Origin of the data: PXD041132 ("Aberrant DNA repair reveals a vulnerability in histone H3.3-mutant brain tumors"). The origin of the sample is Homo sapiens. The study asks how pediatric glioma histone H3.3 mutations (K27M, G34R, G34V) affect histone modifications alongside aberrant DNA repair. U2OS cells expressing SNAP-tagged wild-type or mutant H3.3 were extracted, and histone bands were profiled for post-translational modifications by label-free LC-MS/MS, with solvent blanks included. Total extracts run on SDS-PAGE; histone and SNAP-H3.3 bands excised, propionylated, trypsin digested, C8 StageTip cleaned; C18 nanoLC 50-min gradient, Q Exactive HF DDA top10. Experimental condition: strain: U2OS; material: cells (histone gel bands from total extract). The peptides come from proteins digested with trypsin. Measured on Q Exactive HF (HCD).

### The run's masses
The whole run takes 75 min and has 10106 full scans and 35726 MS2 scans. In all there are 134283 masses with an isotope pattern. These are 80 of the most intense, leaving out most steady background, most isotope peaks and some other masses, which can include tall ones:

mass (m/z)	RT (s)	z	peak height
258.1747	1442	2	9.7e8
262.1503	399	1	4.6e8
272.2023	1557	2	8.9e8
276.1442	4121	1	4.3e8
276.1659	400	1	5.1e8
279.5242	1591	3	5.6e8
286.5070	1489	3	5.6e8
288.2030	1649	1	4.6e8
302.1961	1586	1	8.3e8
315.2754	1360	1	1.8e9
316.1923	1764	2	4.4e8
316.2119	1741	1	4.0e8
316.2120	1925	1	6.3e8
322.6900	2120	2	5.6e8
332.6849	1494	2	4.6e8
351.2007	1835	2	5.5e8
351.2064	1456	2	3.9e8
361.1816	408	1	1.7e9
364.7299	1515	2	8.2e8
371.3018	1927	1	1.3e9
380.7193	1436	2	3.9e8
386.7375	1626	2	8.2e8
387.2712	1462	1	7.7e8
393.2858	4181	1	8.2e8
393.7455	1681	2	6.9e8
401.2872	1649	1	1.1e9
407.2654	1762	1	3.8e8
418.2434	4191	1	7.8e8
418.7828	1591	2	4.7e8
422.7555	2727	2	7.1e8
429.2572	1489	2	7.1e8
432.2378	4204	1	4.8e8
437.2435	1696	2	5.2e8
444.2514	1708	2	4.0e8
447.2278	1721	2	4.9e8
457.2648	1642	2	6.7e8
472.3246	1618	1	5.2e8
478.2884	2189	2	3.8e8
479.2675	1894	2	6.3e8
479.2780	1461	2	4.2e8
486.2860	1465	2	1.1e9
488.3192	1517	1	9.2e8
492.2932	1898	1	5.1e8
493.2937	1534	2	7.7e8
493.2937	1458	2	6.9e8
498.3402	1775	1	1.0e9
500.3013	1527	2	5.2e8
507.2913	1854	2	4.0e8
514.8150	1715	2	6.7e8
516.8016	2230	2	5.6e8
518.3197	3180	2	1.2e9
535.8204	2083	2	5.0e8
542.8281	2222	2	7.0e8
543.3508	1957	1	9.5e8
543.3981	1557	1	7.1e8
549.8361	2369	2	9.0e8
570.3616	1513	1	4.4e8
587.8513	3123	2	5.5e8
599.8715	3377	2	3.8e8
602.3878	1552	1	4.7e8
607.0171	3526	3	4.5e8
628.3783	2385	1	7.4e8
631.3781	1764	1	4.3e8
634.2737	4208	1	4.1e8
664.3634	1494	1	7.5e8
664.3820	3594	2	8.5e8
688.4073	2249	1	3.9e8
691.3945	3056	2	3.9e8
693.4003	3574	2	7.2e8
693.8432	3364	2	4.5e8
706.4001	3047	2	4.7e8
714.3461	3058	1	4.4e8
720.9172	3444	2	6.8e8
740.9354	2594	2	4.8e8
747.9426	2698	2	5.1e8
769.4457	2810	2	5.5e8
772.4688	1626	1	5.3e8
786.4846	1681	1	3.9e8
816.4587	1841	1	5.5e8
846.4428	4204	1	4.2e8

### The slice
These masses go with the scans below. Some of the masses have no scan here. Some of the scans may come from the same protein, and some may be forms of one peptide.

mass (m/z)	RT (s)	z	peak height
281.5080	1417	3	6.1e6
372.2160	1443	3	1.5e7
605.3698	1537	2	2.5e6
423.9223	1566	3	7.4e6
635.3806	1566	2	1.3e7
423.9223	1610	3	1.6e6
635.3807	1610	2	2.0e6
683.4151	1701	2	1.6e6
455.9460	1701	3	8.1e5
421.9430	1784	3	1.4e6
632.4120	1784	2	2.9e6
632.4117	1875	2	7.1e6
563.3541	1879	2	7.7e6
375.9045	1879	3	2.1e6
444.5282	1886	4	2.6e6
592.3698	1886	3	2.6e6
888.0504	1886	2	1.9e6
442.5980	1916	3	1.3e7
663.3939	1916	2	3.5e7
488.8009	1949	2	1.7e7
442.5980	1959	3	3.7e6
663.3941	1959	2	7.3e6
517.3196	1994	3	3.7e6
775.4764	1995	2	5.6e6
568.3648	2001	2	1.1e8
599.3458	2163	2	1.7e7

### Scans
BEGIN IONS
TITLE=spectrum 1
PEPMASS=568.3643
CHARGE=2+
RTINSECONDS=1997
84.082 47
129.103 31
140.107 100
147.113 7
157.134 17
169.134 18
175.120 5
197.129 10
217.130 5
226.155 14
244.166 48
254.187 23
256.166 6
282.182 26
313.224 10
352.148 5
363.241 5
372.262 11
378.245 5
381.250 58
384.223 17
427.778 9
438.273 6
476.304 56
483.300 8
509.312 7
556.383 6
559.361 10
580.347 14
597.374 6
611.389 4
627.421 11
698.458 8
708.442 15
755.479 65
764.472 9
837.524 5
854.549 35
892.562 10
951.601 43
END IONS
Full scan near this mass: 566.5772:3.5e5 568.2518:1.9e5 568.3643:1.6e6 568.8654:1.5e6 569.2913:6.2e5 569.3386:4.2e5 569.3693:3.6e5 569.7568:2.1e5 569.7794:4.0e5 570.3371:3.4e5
Peaks accounted for: {"84.082": "imm(K-NH3)", "129.103": "y1-H2O", "147.113": "y1", "157.134": "a1", "169.134": "int PV-CO", "197.129": "int PV", "226.155": "y2-H2O", "244.166": "y2", "254.187": "a2", "256.166": "int AK[+56.0262]", "282.182": "b2", "313.224": "int K[+56.0262]K", "363.241": "b3-H2O", "372.262": "y3", "378.245": "y7^2+", "381.250": "b3", "384.223": "int GAAK[+56.0262]", "427.778": "y8^2+", "438.273": "b4", "476.304": "y9^2+", "509.312": "b5", "556.383": "y4", "559.361": "p-H2O^2+", "580.347": "b6", "627.421": "y5", "698.458": "y6", "755.479": "y7", "764.472": "b7", "837.524": "y8-NH3", "854.549": "y8", "892.562": "b8", "951.601": "y9"}
Suggested sequence: [+56.0262]-KPVGAAK[+56.0262]KPK (0.50); or K[+56.0262]PVGAAK[+56.0262]KPK (0.35); or other (0.15)
The peaks do not settle the modification site.

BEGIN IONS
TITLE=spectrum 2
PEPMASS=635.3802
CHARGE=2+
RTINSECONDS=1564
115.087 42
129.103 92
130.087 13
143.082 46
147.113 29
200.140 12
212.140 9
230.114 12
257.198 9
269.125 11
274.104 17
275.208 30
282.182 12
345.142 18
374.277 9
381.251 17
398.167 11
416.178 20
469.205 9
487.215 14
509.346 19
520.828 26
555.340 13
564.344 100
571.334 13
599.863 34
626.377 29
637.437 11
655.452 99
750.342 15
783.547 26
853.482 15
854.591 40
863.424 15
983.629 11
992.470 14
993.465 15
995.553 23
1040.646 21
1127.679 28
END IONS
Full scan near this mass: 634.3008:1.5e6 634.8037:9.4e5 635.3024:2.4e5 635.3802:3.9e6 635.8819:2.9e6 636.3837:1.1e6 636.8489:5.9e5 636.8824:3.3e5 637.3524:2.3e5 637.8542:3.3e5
Peaks accounted for: {"115.087": "a2", "129.103": "y1-H2O", "130.087": "y1-NH3", "143.082": "b2", "147.113": "y1", "200.140": "int AK", "230.114": "b3", "257.198": "y2-H2O", "269.125": "b4-H2O", "274.104": "int SGE", "275.208": "y2", "282.182": "int PK[+56.0262]", "345.142": "int ASGE", "374.277": "y3", "381.251": "int PK[+56.0262]V", "398.167": "b5-H2O", "416.178": "b5", "469.205": "b6-H2O", "487.215": "b6", "509.346": "int KPK[+56.0262]V", "520.828": "y9^2+", "555.340": "y10-H2O^2+", "564.344": "y10^2+", "599.863": "y11^2+", "626.377": "p-H2O^2+", "655.452": "y5", "783.547": "y6", "854.591": "y7", "983.629": "y8", "995.553": "b10", "1040.646": "y9", "1127.679": "y10"}
Suggested sequence: AASGEAKPK[+56.0262]VKK (0.85); or other (0.15)

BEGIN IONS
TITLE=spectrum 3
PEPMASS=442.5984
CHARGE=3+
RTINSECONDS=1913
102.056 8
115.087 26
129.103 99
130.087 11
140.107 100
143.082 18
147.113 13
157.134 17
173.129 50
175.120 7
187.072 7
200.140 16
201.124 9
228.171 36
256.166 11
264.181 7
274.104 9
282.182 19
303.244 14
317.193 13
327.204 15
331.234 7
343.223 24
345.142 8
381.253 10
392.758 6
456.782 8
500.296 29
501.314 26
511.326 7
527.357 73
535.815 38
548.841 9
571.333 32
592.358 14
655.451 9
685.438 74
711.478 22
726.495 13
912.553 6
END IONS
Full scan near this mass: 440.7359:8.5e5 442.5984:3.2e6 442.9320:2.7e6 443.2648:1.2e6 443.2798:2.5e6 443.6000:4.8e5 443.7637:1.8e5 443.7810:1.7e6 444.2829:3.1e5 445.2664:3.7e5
Peaks accounted for: {"102.056": "imm(E)", "129.103": "y1-H2O", "130.087": "y1-NH3", "147.113": "y1", "157.134": "a1", "228.171": "a2", "256.166": "b2", "264.181": "y4^2+", "274.104": "int SGE", "327.204": "b3", "345.142": "int ASGE", "381.253": "int PK[+56.0262]V", "456.782": "y8^2+", "500.296": "y9^2+", "527.357": "y4", "535.815": "y10^2+", "571.333": "y11^2+", "655.451": "y5", "726.495": "y6", "912.553": "y8"}
Suggested sequence: K[+56.0262]AASGEAKPK[+56.0262]VK (0.85); or [+56.0262]-KAASGEAKPK[+56.0262]VK (0.05)
The peaks do not settle the modification site.

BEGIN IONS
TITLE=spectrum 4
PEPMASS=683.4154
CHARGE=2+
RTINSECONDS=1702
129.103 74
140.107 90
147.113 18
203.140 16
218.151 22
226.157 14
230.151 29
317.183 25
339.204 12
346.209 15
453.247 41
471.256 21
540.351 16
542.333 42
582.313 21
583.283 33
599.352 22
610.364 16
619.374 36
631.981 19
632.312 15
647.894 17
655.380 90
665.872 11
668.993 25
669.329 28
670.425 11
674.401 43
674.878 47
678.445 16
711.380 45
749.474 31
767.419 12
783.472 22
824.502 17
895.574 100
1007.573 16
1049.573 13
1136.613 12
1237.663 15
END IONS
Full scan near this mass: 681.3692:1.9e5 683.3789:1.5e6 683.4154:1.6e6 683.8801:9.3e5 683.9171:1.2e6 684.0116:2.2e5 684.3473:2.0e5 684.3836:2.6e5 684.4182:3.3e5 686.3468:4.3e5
Peaks accounted for: {"129.103": "y1-H2O", "147.113": "y1", "218.151": "y2", "346.209": "y4", "453.247": "b5-H2O", "471.256": "b5", "540.351": "y10^2+", "542.333": "y6", "610.364": "b13^2+", "647.894": "y13^2+", "670.425": "y7", "674.401": "p-H2O^2+", "824.502": "b8", "895.574": "y9"}
Suggested sequence: AGGTK[+56.0262]PKKPVGAAK (0.90)

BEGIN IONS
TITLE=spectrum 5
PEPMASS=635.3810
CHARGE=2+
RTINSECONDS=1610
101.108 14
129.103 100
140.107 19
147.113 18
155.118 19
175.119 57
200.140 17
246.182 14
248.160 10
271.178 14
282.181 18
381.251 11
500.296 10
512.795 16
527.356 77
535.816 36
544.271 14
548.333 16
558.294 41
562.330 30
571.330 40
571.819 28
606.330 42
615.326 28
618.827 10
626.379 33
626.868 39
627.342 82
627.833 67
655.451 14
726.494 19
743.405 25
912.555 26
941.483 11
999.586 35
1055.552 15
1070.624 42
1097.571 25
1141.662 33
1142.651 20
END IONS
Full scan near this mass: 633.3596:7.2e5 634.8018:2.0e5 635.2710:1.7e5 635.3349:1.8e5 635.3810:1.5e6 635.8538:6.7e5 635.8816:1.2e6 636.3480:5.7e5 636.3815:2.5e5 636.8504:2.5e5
Relative to scan 3, the neutral mass is about 56.03 Da lighter. The peaks in common include scan 3's y1, y4, y5, y6, y8, y9^2+, y10^2+ and y11^2+. Moved by the same mass: scan 3's b2 to 200.140, b3 to 271.178.
Peaks accounted for: {"101.108": "a1", "129.103": "y1-H2O", "147.113": "y1", "200.140": "b2", "246.182": "y2", "271.178": "b3", "282.181": "int PK[+56.0262]", "381.251": "int PK[+56.0262]V", "500.296": "y9^2+", "512.795": "b10^2+", "527.356": "y4", "535.816": "y10^2+", "544.271": "b6", "562.330": "b11^2+", "571.330": "y11^2+", "626.379": "p-H2O^2+", "626.868": "p-NH3^2+", "655.451": "y5", "726.494": "y6", "743.405": "b8", "912.555": "y8", "999.586": "y9", "1070.624": "y10", "1141.662": "y11"}
Suggested sequence: KAASGEAKPK[+56.0262]VK (0.90)

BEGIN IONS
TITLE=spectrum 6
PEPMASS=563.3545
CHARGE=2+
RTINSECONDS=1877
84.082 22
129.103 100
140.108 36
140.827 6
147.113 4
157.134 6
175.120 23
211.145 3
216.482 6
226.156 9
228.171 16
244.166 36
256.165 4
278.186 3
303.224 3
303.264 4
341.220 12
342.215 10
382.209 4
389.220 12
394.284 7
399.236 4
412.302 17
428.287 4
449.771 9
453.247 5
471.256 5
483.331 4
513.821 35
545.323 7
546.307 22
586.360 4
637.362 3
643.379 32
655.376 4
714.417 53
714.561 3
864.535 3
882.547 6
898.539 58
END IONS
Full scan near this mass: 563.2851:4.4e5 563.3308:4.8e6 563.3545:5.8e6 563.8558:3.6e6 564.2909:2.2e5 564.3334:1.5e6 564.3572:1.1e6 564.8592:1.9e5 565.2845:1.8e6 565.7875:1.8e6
Peaks accounted for: {"84.082": "imm(K-NH3)", "129.103": "y1-H2O", "147.113": "y1", "211.145": "b2-NH3", "226.156": "y2-H2O", "228.171": "b2", "244.166": "y2", "256.165": "int K[+56.0262]A", "394.284": "b3-H2O", "428.287": "y3", "449.771": "y8^2+", "483.331": "b4", "513.821": "y9^2+", "586.360": "y5", "643.379": "y6", "714.417": "y7", "864.535": "b8-H2O", "882.547": "b8", "898.539": "y8"}
Suggested sequence: VKK[+56.0262]AGGTK[+56.0262]PK (0.90)

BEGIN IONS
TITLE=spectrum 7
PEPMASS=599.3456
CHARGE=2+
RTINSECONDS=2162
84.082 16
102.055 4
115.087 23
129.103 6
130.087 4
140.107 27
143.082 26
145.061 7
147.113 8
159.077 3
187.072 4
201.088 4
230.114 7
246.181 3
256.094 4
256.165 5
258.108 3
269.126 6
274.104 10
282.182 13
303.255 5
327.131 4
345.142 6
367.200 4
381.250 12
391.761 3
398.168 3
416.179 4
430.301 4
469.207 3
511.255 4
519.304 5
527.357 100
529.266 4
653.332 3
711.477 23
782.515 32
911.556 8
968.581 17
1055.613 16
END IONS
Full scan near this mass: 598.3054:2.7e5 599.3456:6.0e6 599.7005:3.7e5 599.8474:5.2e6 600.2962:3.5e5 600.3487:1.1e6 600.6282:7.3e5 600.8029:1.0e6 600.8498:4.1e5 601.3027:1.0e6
Compared with scan 2, the neutral mass is about 72.07 Da lighter. Shared peaks include scan 2's b2, b3, b5 and y1. Shifted by that mass: scan 2's y6 to 711.477 (y5 here), y7 to 782.515 (y6 here), y8 to 911.556 (y7 here), y9 to 968.581 (y8 here), y10 to 1055.613 (y9 here).
Peaks accounted for: {"84.082": "imm(K-NH3)", "102.055": "imm(E)", "115.087": "a2", "129.103": "y1-H2O", "130.087": "y1-NH3", "143.082": "b2", "145.061": "int SG", "147.113": "y1", "159.077": "int AS", "187.072": "int GE", "201.088": "int EA", "230.114": "b3", "246.181": "y2", "256.094": "int SGE-H2O", "256.165": "int AK[+56.0262]", "258.108": "int GEA", "269.126": "b4-H2O", "274.104": "int SGE", "282.182": "int K[+56.0262]P", "345.142": "int ASGE", "381.250": "int PK[+56.0262]V", "391.761": "y6^2+", "398.168": "b5-H2O", "416.179": "b5", "430.301": "y3", "469.207": "b6-H2O", "519.304": "y9-H2O^2+", "527.357": "y4", "653.332": "b7-H2O", "711.477": "y5", "782.515": "y6", "911.556": "y7", "968.581": "y8", "1055.613": "y9"}
Suggested sequence: AASGEAK[+56.0262]PK[+56.0262]VK (0.90)

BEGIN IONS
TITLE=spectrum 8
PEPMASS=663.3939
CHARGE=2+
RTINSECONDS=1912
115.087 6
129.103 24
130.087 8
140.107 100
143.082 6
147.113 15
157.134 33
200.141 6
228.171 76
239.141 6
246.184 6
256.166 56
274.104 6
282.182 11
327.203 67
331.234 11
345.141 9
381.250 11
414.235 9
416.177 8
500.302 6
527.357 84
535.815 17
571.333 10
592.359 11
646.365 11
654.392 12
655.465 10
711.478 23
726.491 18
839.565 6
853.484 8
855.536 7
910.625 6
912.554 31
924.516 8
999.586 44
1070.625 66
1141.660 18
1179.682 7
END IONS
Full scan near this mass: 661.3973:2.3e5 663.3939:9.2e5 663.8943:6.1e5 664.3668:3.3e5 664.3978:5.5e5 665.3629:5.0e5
The same neutral mass as scan 3, at another charge and at about the same time. Recurring here: scan 3's b3, y1, y4, y6, y8, y9^2+, y10^2+ and y11^2+.
Peaks accounted for: {"115.087": "int AA-CO", "129.103": "y1-H2O", "130.087": "y1-NH3", "143.082": "int AA", "147.113": "y1", "157.134": "a1", "200.141": "int AK", "228.171": "a2", "239.141": "b2-NH3", "246.184": "y2", "256.166": "b2", "274.104": "int SGE", "282.182": "int PK[+56.0262]", "327.203": "b3", "345.141": "int ASGE", "381.250": "int PK[+56.0262]V", "414.235": "b4", "500.302": "y9^2+", "527.357": "y4", "535.815": "y10^2+", "571.333": "y11^2+", "654.392": "p-H2O^2+", "726.491": "y6", "855.536": "y7", "912.554": "y8", "999.586": "y9", "1070.625": "y10", "1141.660": "y11", "1179.682": "b11"}
Suggested sequence: K[+56.0262]AASGEAKPK[+56.0262]VK (0.90)

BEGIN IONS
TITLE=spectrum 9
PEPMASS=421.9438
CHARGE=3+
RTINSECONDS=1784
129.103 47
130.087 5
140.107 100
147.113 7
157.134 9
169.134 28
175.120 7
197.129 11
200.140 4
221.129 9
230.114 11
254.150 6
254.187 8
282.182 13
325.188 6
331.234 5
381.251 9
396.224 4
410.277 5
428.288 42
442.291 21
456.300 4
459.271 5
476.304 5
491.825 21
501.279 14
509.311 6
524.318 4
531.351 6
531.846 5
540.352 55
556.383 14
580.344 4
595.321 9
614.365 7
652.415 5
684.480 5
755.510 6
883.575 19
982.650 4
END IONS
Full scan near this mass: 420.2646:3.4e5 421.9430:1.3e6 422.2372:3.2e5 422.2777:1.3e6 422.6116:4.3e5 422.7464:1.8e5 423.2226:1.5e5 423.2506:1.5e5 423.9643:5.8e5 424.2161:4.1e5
Peaks accounted for: {"129.103": "y1-H2O", "130.087": "y1-NH3", "147.113": "y1", "157.134": "a1", "169.134": "int PV-CO", "197.129": "int PV", "200.140": "int AK", "254.150": "int PVG", "254.187": "a2", "282.182": "b2", "325.188": "int PVGA", "331.234": "y2", "381.251": "b3", "396.224": "int PVGAA", "410.277": "y3-H2O", "428.288": "y3", "442.291": "y8^2+", "491.825": "y9^2+", "509.311": "b5", "524.318": "int PVGAAK", "540.352": "y10^2+", "556.383": "y4", "580.344": "b6", "684.480": "y5", "755.510": "y6", "883.575": "y8", "982.650": "y9"}
Suggested sequence: K[+56.0262]PVGAAKKPK[+56.0262]K (0.70); or [+56.0262]-KPVGAAKKPK[+56.0262]K (0.15)
The peaks do not settle the modification site.

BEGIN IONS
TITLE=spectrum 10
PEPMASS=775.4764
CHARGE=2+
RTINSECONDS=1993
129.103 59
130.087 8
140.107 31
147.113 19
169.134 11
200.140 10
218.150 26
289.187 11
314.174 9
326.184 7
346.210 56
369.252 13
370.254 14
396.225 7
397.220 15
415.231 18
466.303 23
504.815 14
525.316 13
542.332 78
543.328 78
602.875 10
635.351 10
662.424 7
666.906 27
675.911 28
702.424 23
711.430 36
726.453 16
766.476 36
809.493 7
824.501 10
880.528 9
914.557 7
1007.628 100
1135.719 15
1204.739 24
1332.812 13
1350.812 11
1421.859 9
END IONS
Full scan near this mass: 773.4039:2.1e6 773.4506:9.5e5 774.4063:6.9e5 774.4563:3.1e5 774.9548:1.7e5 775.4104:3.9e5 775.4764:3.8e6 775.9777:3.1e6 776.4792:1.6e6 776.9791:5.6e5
Compared with scan 4, this peptide measures about 184.12 Da heavier. Shared peaks include that scan's y1, y2, y4 and y6. Shifted by that mass, divided by the ion's charge: scan 4's b13^2+ to 702.424 (b14^2+ here).
Peaks accounted for: {"129.103": "y1-H2O", "130.087": "y1-NH3", "147.113": "y1", "200.140": "b2", "218.150": "y2", "289.187": "y3", "346.210": "y4", "369.252": "int K[+56.0262]K[+56.0262]", "396.225": "int PVGAA", "397.220": "b5-H2O", "415.231": "b5", "466.303": "int PK[+56.0262]K[+56.0262]", "504.815": "b9^2+", "525.316": "b6-H2O", "542.332": "y6", "543.328": "b6", "602.875": "b11^2+", "662.424": "int PK[+56.0262]K[+56.0262]PV", "666.906": "b13^2+", "675.911": "y13^2+", "702.424": "b14^2+", "711.430": "y14^2+", "726.453": "y7", "766.476": "p-H2O^2+", "824.501": "b8", "1007.628": "y9", "1135.719": "y10", "1204.739": "b11", "1332.812": "b13", "1350.812": "y13", "1421.859": "y14"}
Suggested sequence: KAGGTKPK[+56.0262]K[+56.0262]PVGAAK (0.90)

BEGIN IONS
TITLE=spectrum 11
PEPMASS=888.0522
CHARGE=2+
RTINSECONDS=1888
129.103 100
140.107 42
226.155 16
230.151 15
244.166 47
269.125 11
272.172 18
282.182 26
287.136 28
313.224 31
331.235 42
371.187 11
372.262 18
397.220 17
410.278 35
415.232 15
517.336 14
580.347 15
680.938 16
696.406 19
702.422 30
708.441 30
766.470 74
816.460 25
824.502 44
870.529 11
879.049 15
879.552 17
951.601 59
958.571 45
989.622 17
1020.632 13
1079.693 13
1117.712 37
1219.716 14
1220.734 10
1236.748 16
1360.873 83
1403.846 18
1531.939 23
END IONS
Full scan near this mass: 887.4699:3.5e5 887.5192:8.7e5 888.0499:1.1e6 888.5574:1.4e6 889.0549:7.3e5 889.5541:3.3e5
Compared with scan 4, this peptide measures about 409.27 Da heavier. Shared peaks include scan 4's b8. Shifted by that mass: scan 4's y6 to 951.601 (y9 here), y7 to 1079.693 (y10 here).
Peaks accounted for: {"129.103": "y1-H2O", "226.155": "y2-H2O", "230.151": "int TK", "244.166": "y2", "269.125": "b4-H2O", "282.182": "int PK[+56.0262]", "287.136": "b4", "313.224": "int K[+56.0262]K", "372.262": "y3", "397.220": "b5-H2O", "410.278": "int KPK[+56.0262]", "415.232": "b5", "580.347": "int PVGAAK[+56.0262]", "680.938": "y12^2+", "696.406": "b7", "702.422": "b14^2+", "766.470": "b15^2+", "824.502": "b8", "879.049": "p-H2O^2+", "879.552": "p-H2O^2+ 13C", "951.601": "y9", "1020.632": "b10", "1079.693": "y10", "1219.716": "b13", "1360.873": "y12", "1403.846": "b14", "1531.939": "b15"}
Suggested sequence: AGGTKPK[+56.0262]KPVGAAK[+56.0262]KPK (0.90)

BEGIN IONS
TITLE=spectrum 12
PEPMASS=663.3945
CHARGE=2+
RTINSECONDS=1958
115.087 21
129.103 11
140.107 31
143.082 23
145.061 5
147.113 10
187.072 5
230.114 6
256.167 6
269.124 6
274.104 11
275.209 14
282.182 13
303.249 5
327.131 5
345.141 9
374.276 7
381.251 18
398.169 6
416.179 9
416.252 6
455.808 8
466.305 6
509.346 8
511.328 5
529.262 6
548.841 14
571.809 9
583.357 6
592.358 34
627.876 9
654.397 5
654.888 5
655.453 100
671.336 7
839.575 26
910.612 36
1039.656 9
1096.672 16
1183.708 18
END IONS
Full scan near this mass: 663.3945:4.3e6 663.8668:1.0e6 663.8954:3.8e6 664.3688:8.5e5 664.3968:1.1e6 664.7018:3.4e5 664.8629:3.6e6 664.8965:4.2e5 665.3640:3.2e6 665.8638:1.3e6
Relative to scan 2, the neutral mass is about 56.03 Da heavier. Recurring here: scan 2's b2, b3, b5, y1, y2, y3 and y5. Shifted by that mass, divided by the ion's charge: scan 2's y6 to 839.575, y7 to 910.612, y8 to 1039.656, y9 to 1096.672, y9^2+ to 548.841.
Peaks accounted for: {"115.087": "a2", "129.103": "y1-H2O", "143.082": "b2", "145.061": "int SG", "147.113": "y1", "187.072": "int GE", "230.114": "b3", "256.167": "int AK[+56.0262]", "269.124": "b4-H2O", "274.104": "int SGE", "275.209": "y2", "282.182": "int K[+56.0262]P", "345.141": "int ASGE", "374.276": "y3", "381.251": "int PK[+56.0262]V", "398.169": "b5-H2O", "416.179": "b5", "455.808": "y7^2+", "466.305": "int K[+56.0262]PK[+56.0262]", "509.346": "int PK[+56.0262]VK", "511.328": "y8-H2O^2+", "548.841": "y9^2+", "583.357": "y10-H2O^2+", "592.358": "y10^2+", "627.876": "y11^2+", "654.888": "p-NH3^2+", "655.453": "y5", "671.336": "b7", "839.575": "y6", "910.612": "y7", "1039.656": "y8", "1096.672": "y9", "1183.708": "y10"}
Suggested sequence: AASGEAK[+56.0262]PK[+56.0262]VKK (0.90)

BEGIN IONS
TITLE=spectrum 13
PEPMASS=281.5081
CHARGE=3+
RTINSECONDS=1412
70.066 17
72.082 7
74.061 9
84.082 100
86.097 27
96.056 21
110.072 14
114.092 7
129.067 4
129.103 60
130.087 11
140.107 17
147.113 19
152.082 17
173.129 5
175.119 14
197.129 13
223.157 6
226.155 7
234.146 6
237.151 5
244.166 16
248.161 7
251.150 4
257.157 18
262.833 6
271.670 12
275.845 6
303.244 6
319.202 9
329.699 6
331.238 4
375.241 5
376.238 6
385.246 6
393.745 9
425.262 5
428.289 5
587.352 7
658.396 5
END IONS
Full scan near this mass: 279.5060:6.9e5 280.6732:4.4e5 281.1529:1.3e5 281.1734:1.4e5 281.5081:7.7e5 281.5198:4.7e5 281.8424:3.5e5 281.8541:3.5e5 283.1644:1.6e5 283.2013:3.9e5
Peaks accounted for: {"70.066": "imm(P)", "74.061": "y1^2+", "84.082": "imm(K-NH3)", "129.103": "y1-H2O", "130.087": "y1-NH3", "147.113": "y1", "226.155": "y2-H2O", "244.166": "y2", "257.157": "y5-NH3^2+", "329.699": "y7^2+", "587.352": "y6", "658.396": "y7"}
Suggested sequence: K[+56.0262]AGGTKPK (0.70); or [+56.0262]-KAGGTKPK (0.15); or KAGGTK[+56.0262]PK (0.10)
The peaks do not settle the modification site.

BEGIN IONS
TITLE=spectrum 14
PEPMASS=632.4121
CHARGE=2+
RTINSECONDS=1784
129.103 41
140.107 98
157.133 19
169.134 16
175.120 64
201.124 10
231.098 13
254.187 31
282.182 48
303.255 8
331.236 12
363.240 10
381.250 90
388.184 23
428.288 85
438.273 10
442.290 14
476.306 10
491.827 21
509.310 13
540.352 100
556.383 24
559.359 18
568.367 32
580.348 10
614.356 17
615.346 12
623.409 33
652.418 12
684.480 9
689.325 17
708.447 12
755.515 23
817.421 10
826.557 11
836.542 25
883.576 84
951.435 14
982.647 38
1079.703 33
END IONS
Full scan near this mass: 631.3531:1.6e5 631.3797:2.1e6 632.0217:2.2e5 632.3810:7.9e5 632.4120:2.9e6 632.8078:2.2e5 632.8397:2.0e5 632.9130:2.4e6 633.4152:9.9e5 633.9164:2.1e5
Peaks accounted for: {"129.103": "y1-H2O", "157.133": "a1", "254.187": "a2", "282.182": "b2", "331.236": "y2", "363.240": "b3-H2O", "381.250": "b3", "428.288": "y3", "438.273": "b4", "442.290": "y8^2+", "491.827": "y9^2+", "509.310": "b5", "540.352": "y10^2+", "556.383": "y4", "559.359": "b10^2+", "580.348": "b6", "623.409": "p-H2O^2+", "684.480": "y5", "708.447": "b7", "755.515": "y6", "826.557": "y7", "836.542": "b8", "883.576": "y8", "982.647": "y9", "1079.703": "y10"}
Suggested sequence: K[+56.0262]PVGAAKKPK[+56.0262]K (0.85); or other (0.15)

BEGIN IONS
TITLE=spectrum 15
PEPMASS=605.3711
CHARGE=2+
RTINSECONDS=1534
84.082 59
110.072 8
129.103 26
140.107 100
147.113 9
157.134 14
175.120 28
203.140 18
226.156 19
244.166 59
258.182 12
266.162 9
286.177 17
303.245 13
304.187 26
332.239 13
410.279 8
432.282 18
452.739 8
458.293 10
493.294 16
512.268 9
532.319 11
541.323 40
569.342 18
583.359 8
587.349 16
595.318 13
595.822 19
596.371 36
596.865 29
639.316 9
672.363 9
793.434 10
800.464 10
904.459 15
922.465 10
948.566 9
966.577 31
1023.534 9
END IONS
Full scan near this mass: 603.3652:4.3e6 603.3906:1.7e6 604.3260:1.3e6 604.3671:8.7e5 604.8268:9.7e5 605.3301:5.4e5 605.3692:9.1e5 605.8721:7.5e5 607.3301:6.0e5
Peaks accounted for: {"84.082": "imm(K-NH3)", "129.103": "y1-H2O", "147.113": "y1", "226.156": "b2", "244.166": "y2", "410.279": "b3", "532.319": "b11^2+", "541.323": "y11^2+", "596.371": "p-H2O^2+", "672.363": "y8", "800.464": "y9", "948.566": "b10-H2O", "966.577": "b10"}
Suggested sequence: KPK[+56.0262]KAAGGATPK (0.80); or K[+56.0262]PKKAAGGATPK (0.05); or other (0.15)
The peaks do not settle the modification site.

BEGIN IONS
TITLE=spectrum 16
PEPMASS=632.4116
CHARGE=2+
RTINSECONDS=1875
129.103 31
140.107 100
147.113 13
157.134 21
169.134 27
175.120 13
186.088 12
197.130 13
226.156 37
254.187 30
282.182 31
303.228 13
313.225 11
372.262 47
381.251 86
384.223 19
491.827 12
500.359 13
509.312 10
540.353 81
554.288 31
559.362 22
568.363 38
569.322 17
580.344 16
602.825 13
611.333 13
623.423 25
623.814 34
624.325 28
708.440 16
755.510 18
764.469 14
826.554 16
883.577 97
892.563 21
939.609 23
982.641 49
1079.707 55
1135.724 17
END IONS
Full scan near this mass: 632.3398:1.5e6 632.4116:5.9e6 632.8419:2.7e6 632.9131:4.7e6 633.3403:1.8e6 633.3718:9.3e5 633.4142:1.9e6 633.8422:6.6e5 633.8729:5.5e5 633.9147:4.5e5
Same precursor as scan 14, but 2 min later. A modification may sit on another residue here, which would move the fragments between the two sites. The peaks in common include scan 14's b10^2+, y6, y7, y8, y9, y9^2+, y10 and y10^2+.
Peaks accounted for: {"129.103": "y1-H2O", "147.113": "y1", "157.134": "a1", "169.134": "int PV-CO", "197.130": "int PV", "226.156": "int KP", "254.187": "a2", "282.182": "b2", "313.225": "int K[+56.0262]K", "372.262": "y3", "381.251": "b3", "384.223": "int GAAK[+56.0262]", "491.827": "y9^2+", "500.359": "y4", "509.312": "b5", "540.353": "y10^2+", "559.362": "b10^2+", "580.344": "b6", "755.510": "y6", "764.469": "b7", "826.554": "y7", "883.577": "y8", "892.563": "b8", "982.641": "y9", "1079.707": "y10"}
Suggested sequence: K[+56.0262]PVGAAK[+56.0262]KPKK (0.55); or [+56.0262]-KPVGAAK[+56.0262]KPKK (0.30); or other (0.15)
The peaks do not settle the modification site.

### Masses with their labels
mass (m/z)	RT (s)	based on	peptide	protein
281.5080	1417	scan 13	K[+56.0262]AGGTKPK (site uncertain)	H1-2
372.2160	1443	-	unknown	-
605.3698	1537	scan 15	KPK[+56.0262]KAAGGATPK (site uncertain)	H1-2
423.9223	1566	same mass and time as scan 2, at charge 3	AASGEAKPK[+56.0262]VKK	H1-2
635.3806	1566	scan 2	AASGEAKPK[+56.0262]VKK	H1-2
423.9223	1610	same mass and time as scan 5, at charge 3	KAASGEAKPK[+56.0262]VK	H1-2
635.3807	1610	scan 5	KAASGEAKPK[+56.0262]VK	H1-2
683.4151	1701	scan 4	AGGTK[+56.0262]PKKPVGAAK	H1-2
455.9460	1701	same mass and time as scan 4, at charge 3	AGGTK[+56.0262]PKKPVGAAK	H1-2
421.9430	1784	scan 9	K[+56.0262]PVGAAKKPK[+56.0262]K (site uncertain)	H1-2
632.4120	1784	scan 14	K[+56.0262]PVGAAKKPK[+56.0262]K	H1-2
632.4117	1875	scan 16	K[+56.0262]PVGAAK[+56.0262]KPKK (site uncertain)	H1-2
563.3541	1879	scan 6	VKK[+56.0262]AGGTK[+56.0262]PK	H1-2
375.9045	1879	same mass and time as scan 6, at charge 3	VKK[+56.0262]AGGTK[+56.0262]PK	H1-2
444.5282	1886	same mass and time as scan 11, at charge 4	AGGTKPK[+56.0262]KPVGAAK[+56.0262]KPK	H1-2
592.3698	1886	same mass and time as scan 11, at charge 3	AGGTKPK[+56.0262]KPVGAAK[+56.0262]KPK	H1-2
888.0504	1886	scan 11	AGGTKPK[+56.0262]KPVGAAK[+56.0262]KPK	H1-2
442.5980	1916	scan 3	K[+56.0262]AASGEAKPK[+56.0262]VK (site uncertain)	H1-2
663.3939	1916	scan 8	K[+56.0262]AASGEAKPK[+56.0262]VK	H1-2
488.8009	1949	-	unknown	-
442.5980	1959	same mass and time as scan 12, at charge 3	AASGEAK[+56.0262]PK[+56.0262]VKK	H1-2
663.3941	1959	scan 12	AASGEAK[+56.0262]PK[+56.0262]VKK	H1-2
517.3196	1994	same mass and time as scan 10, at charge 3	KAGGTKPK[+56.0262]K[+56.0262]PVGAAK	H1-2
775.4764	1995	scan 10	KAGGTKPK[+56.0262]K[+56.0262]PVGAAK	H1-2
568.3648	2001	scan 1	[+56.0262]-KPVGAAK[+56.0262]KPK (site uncertain)	H1-2
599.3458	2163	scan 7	AASGEAK[+56.0262]PK[+56.0262]VK	H1-2

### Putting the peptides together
- Scans 1, 2, 3, 4, 5, 6, 7, 8, 9, 10, 11, 12, 13, 14, 15 and 16: 11 peptides of Histone H1.2 (H1-2, P16403). These scans cover residues 110-148 of its 213 residues.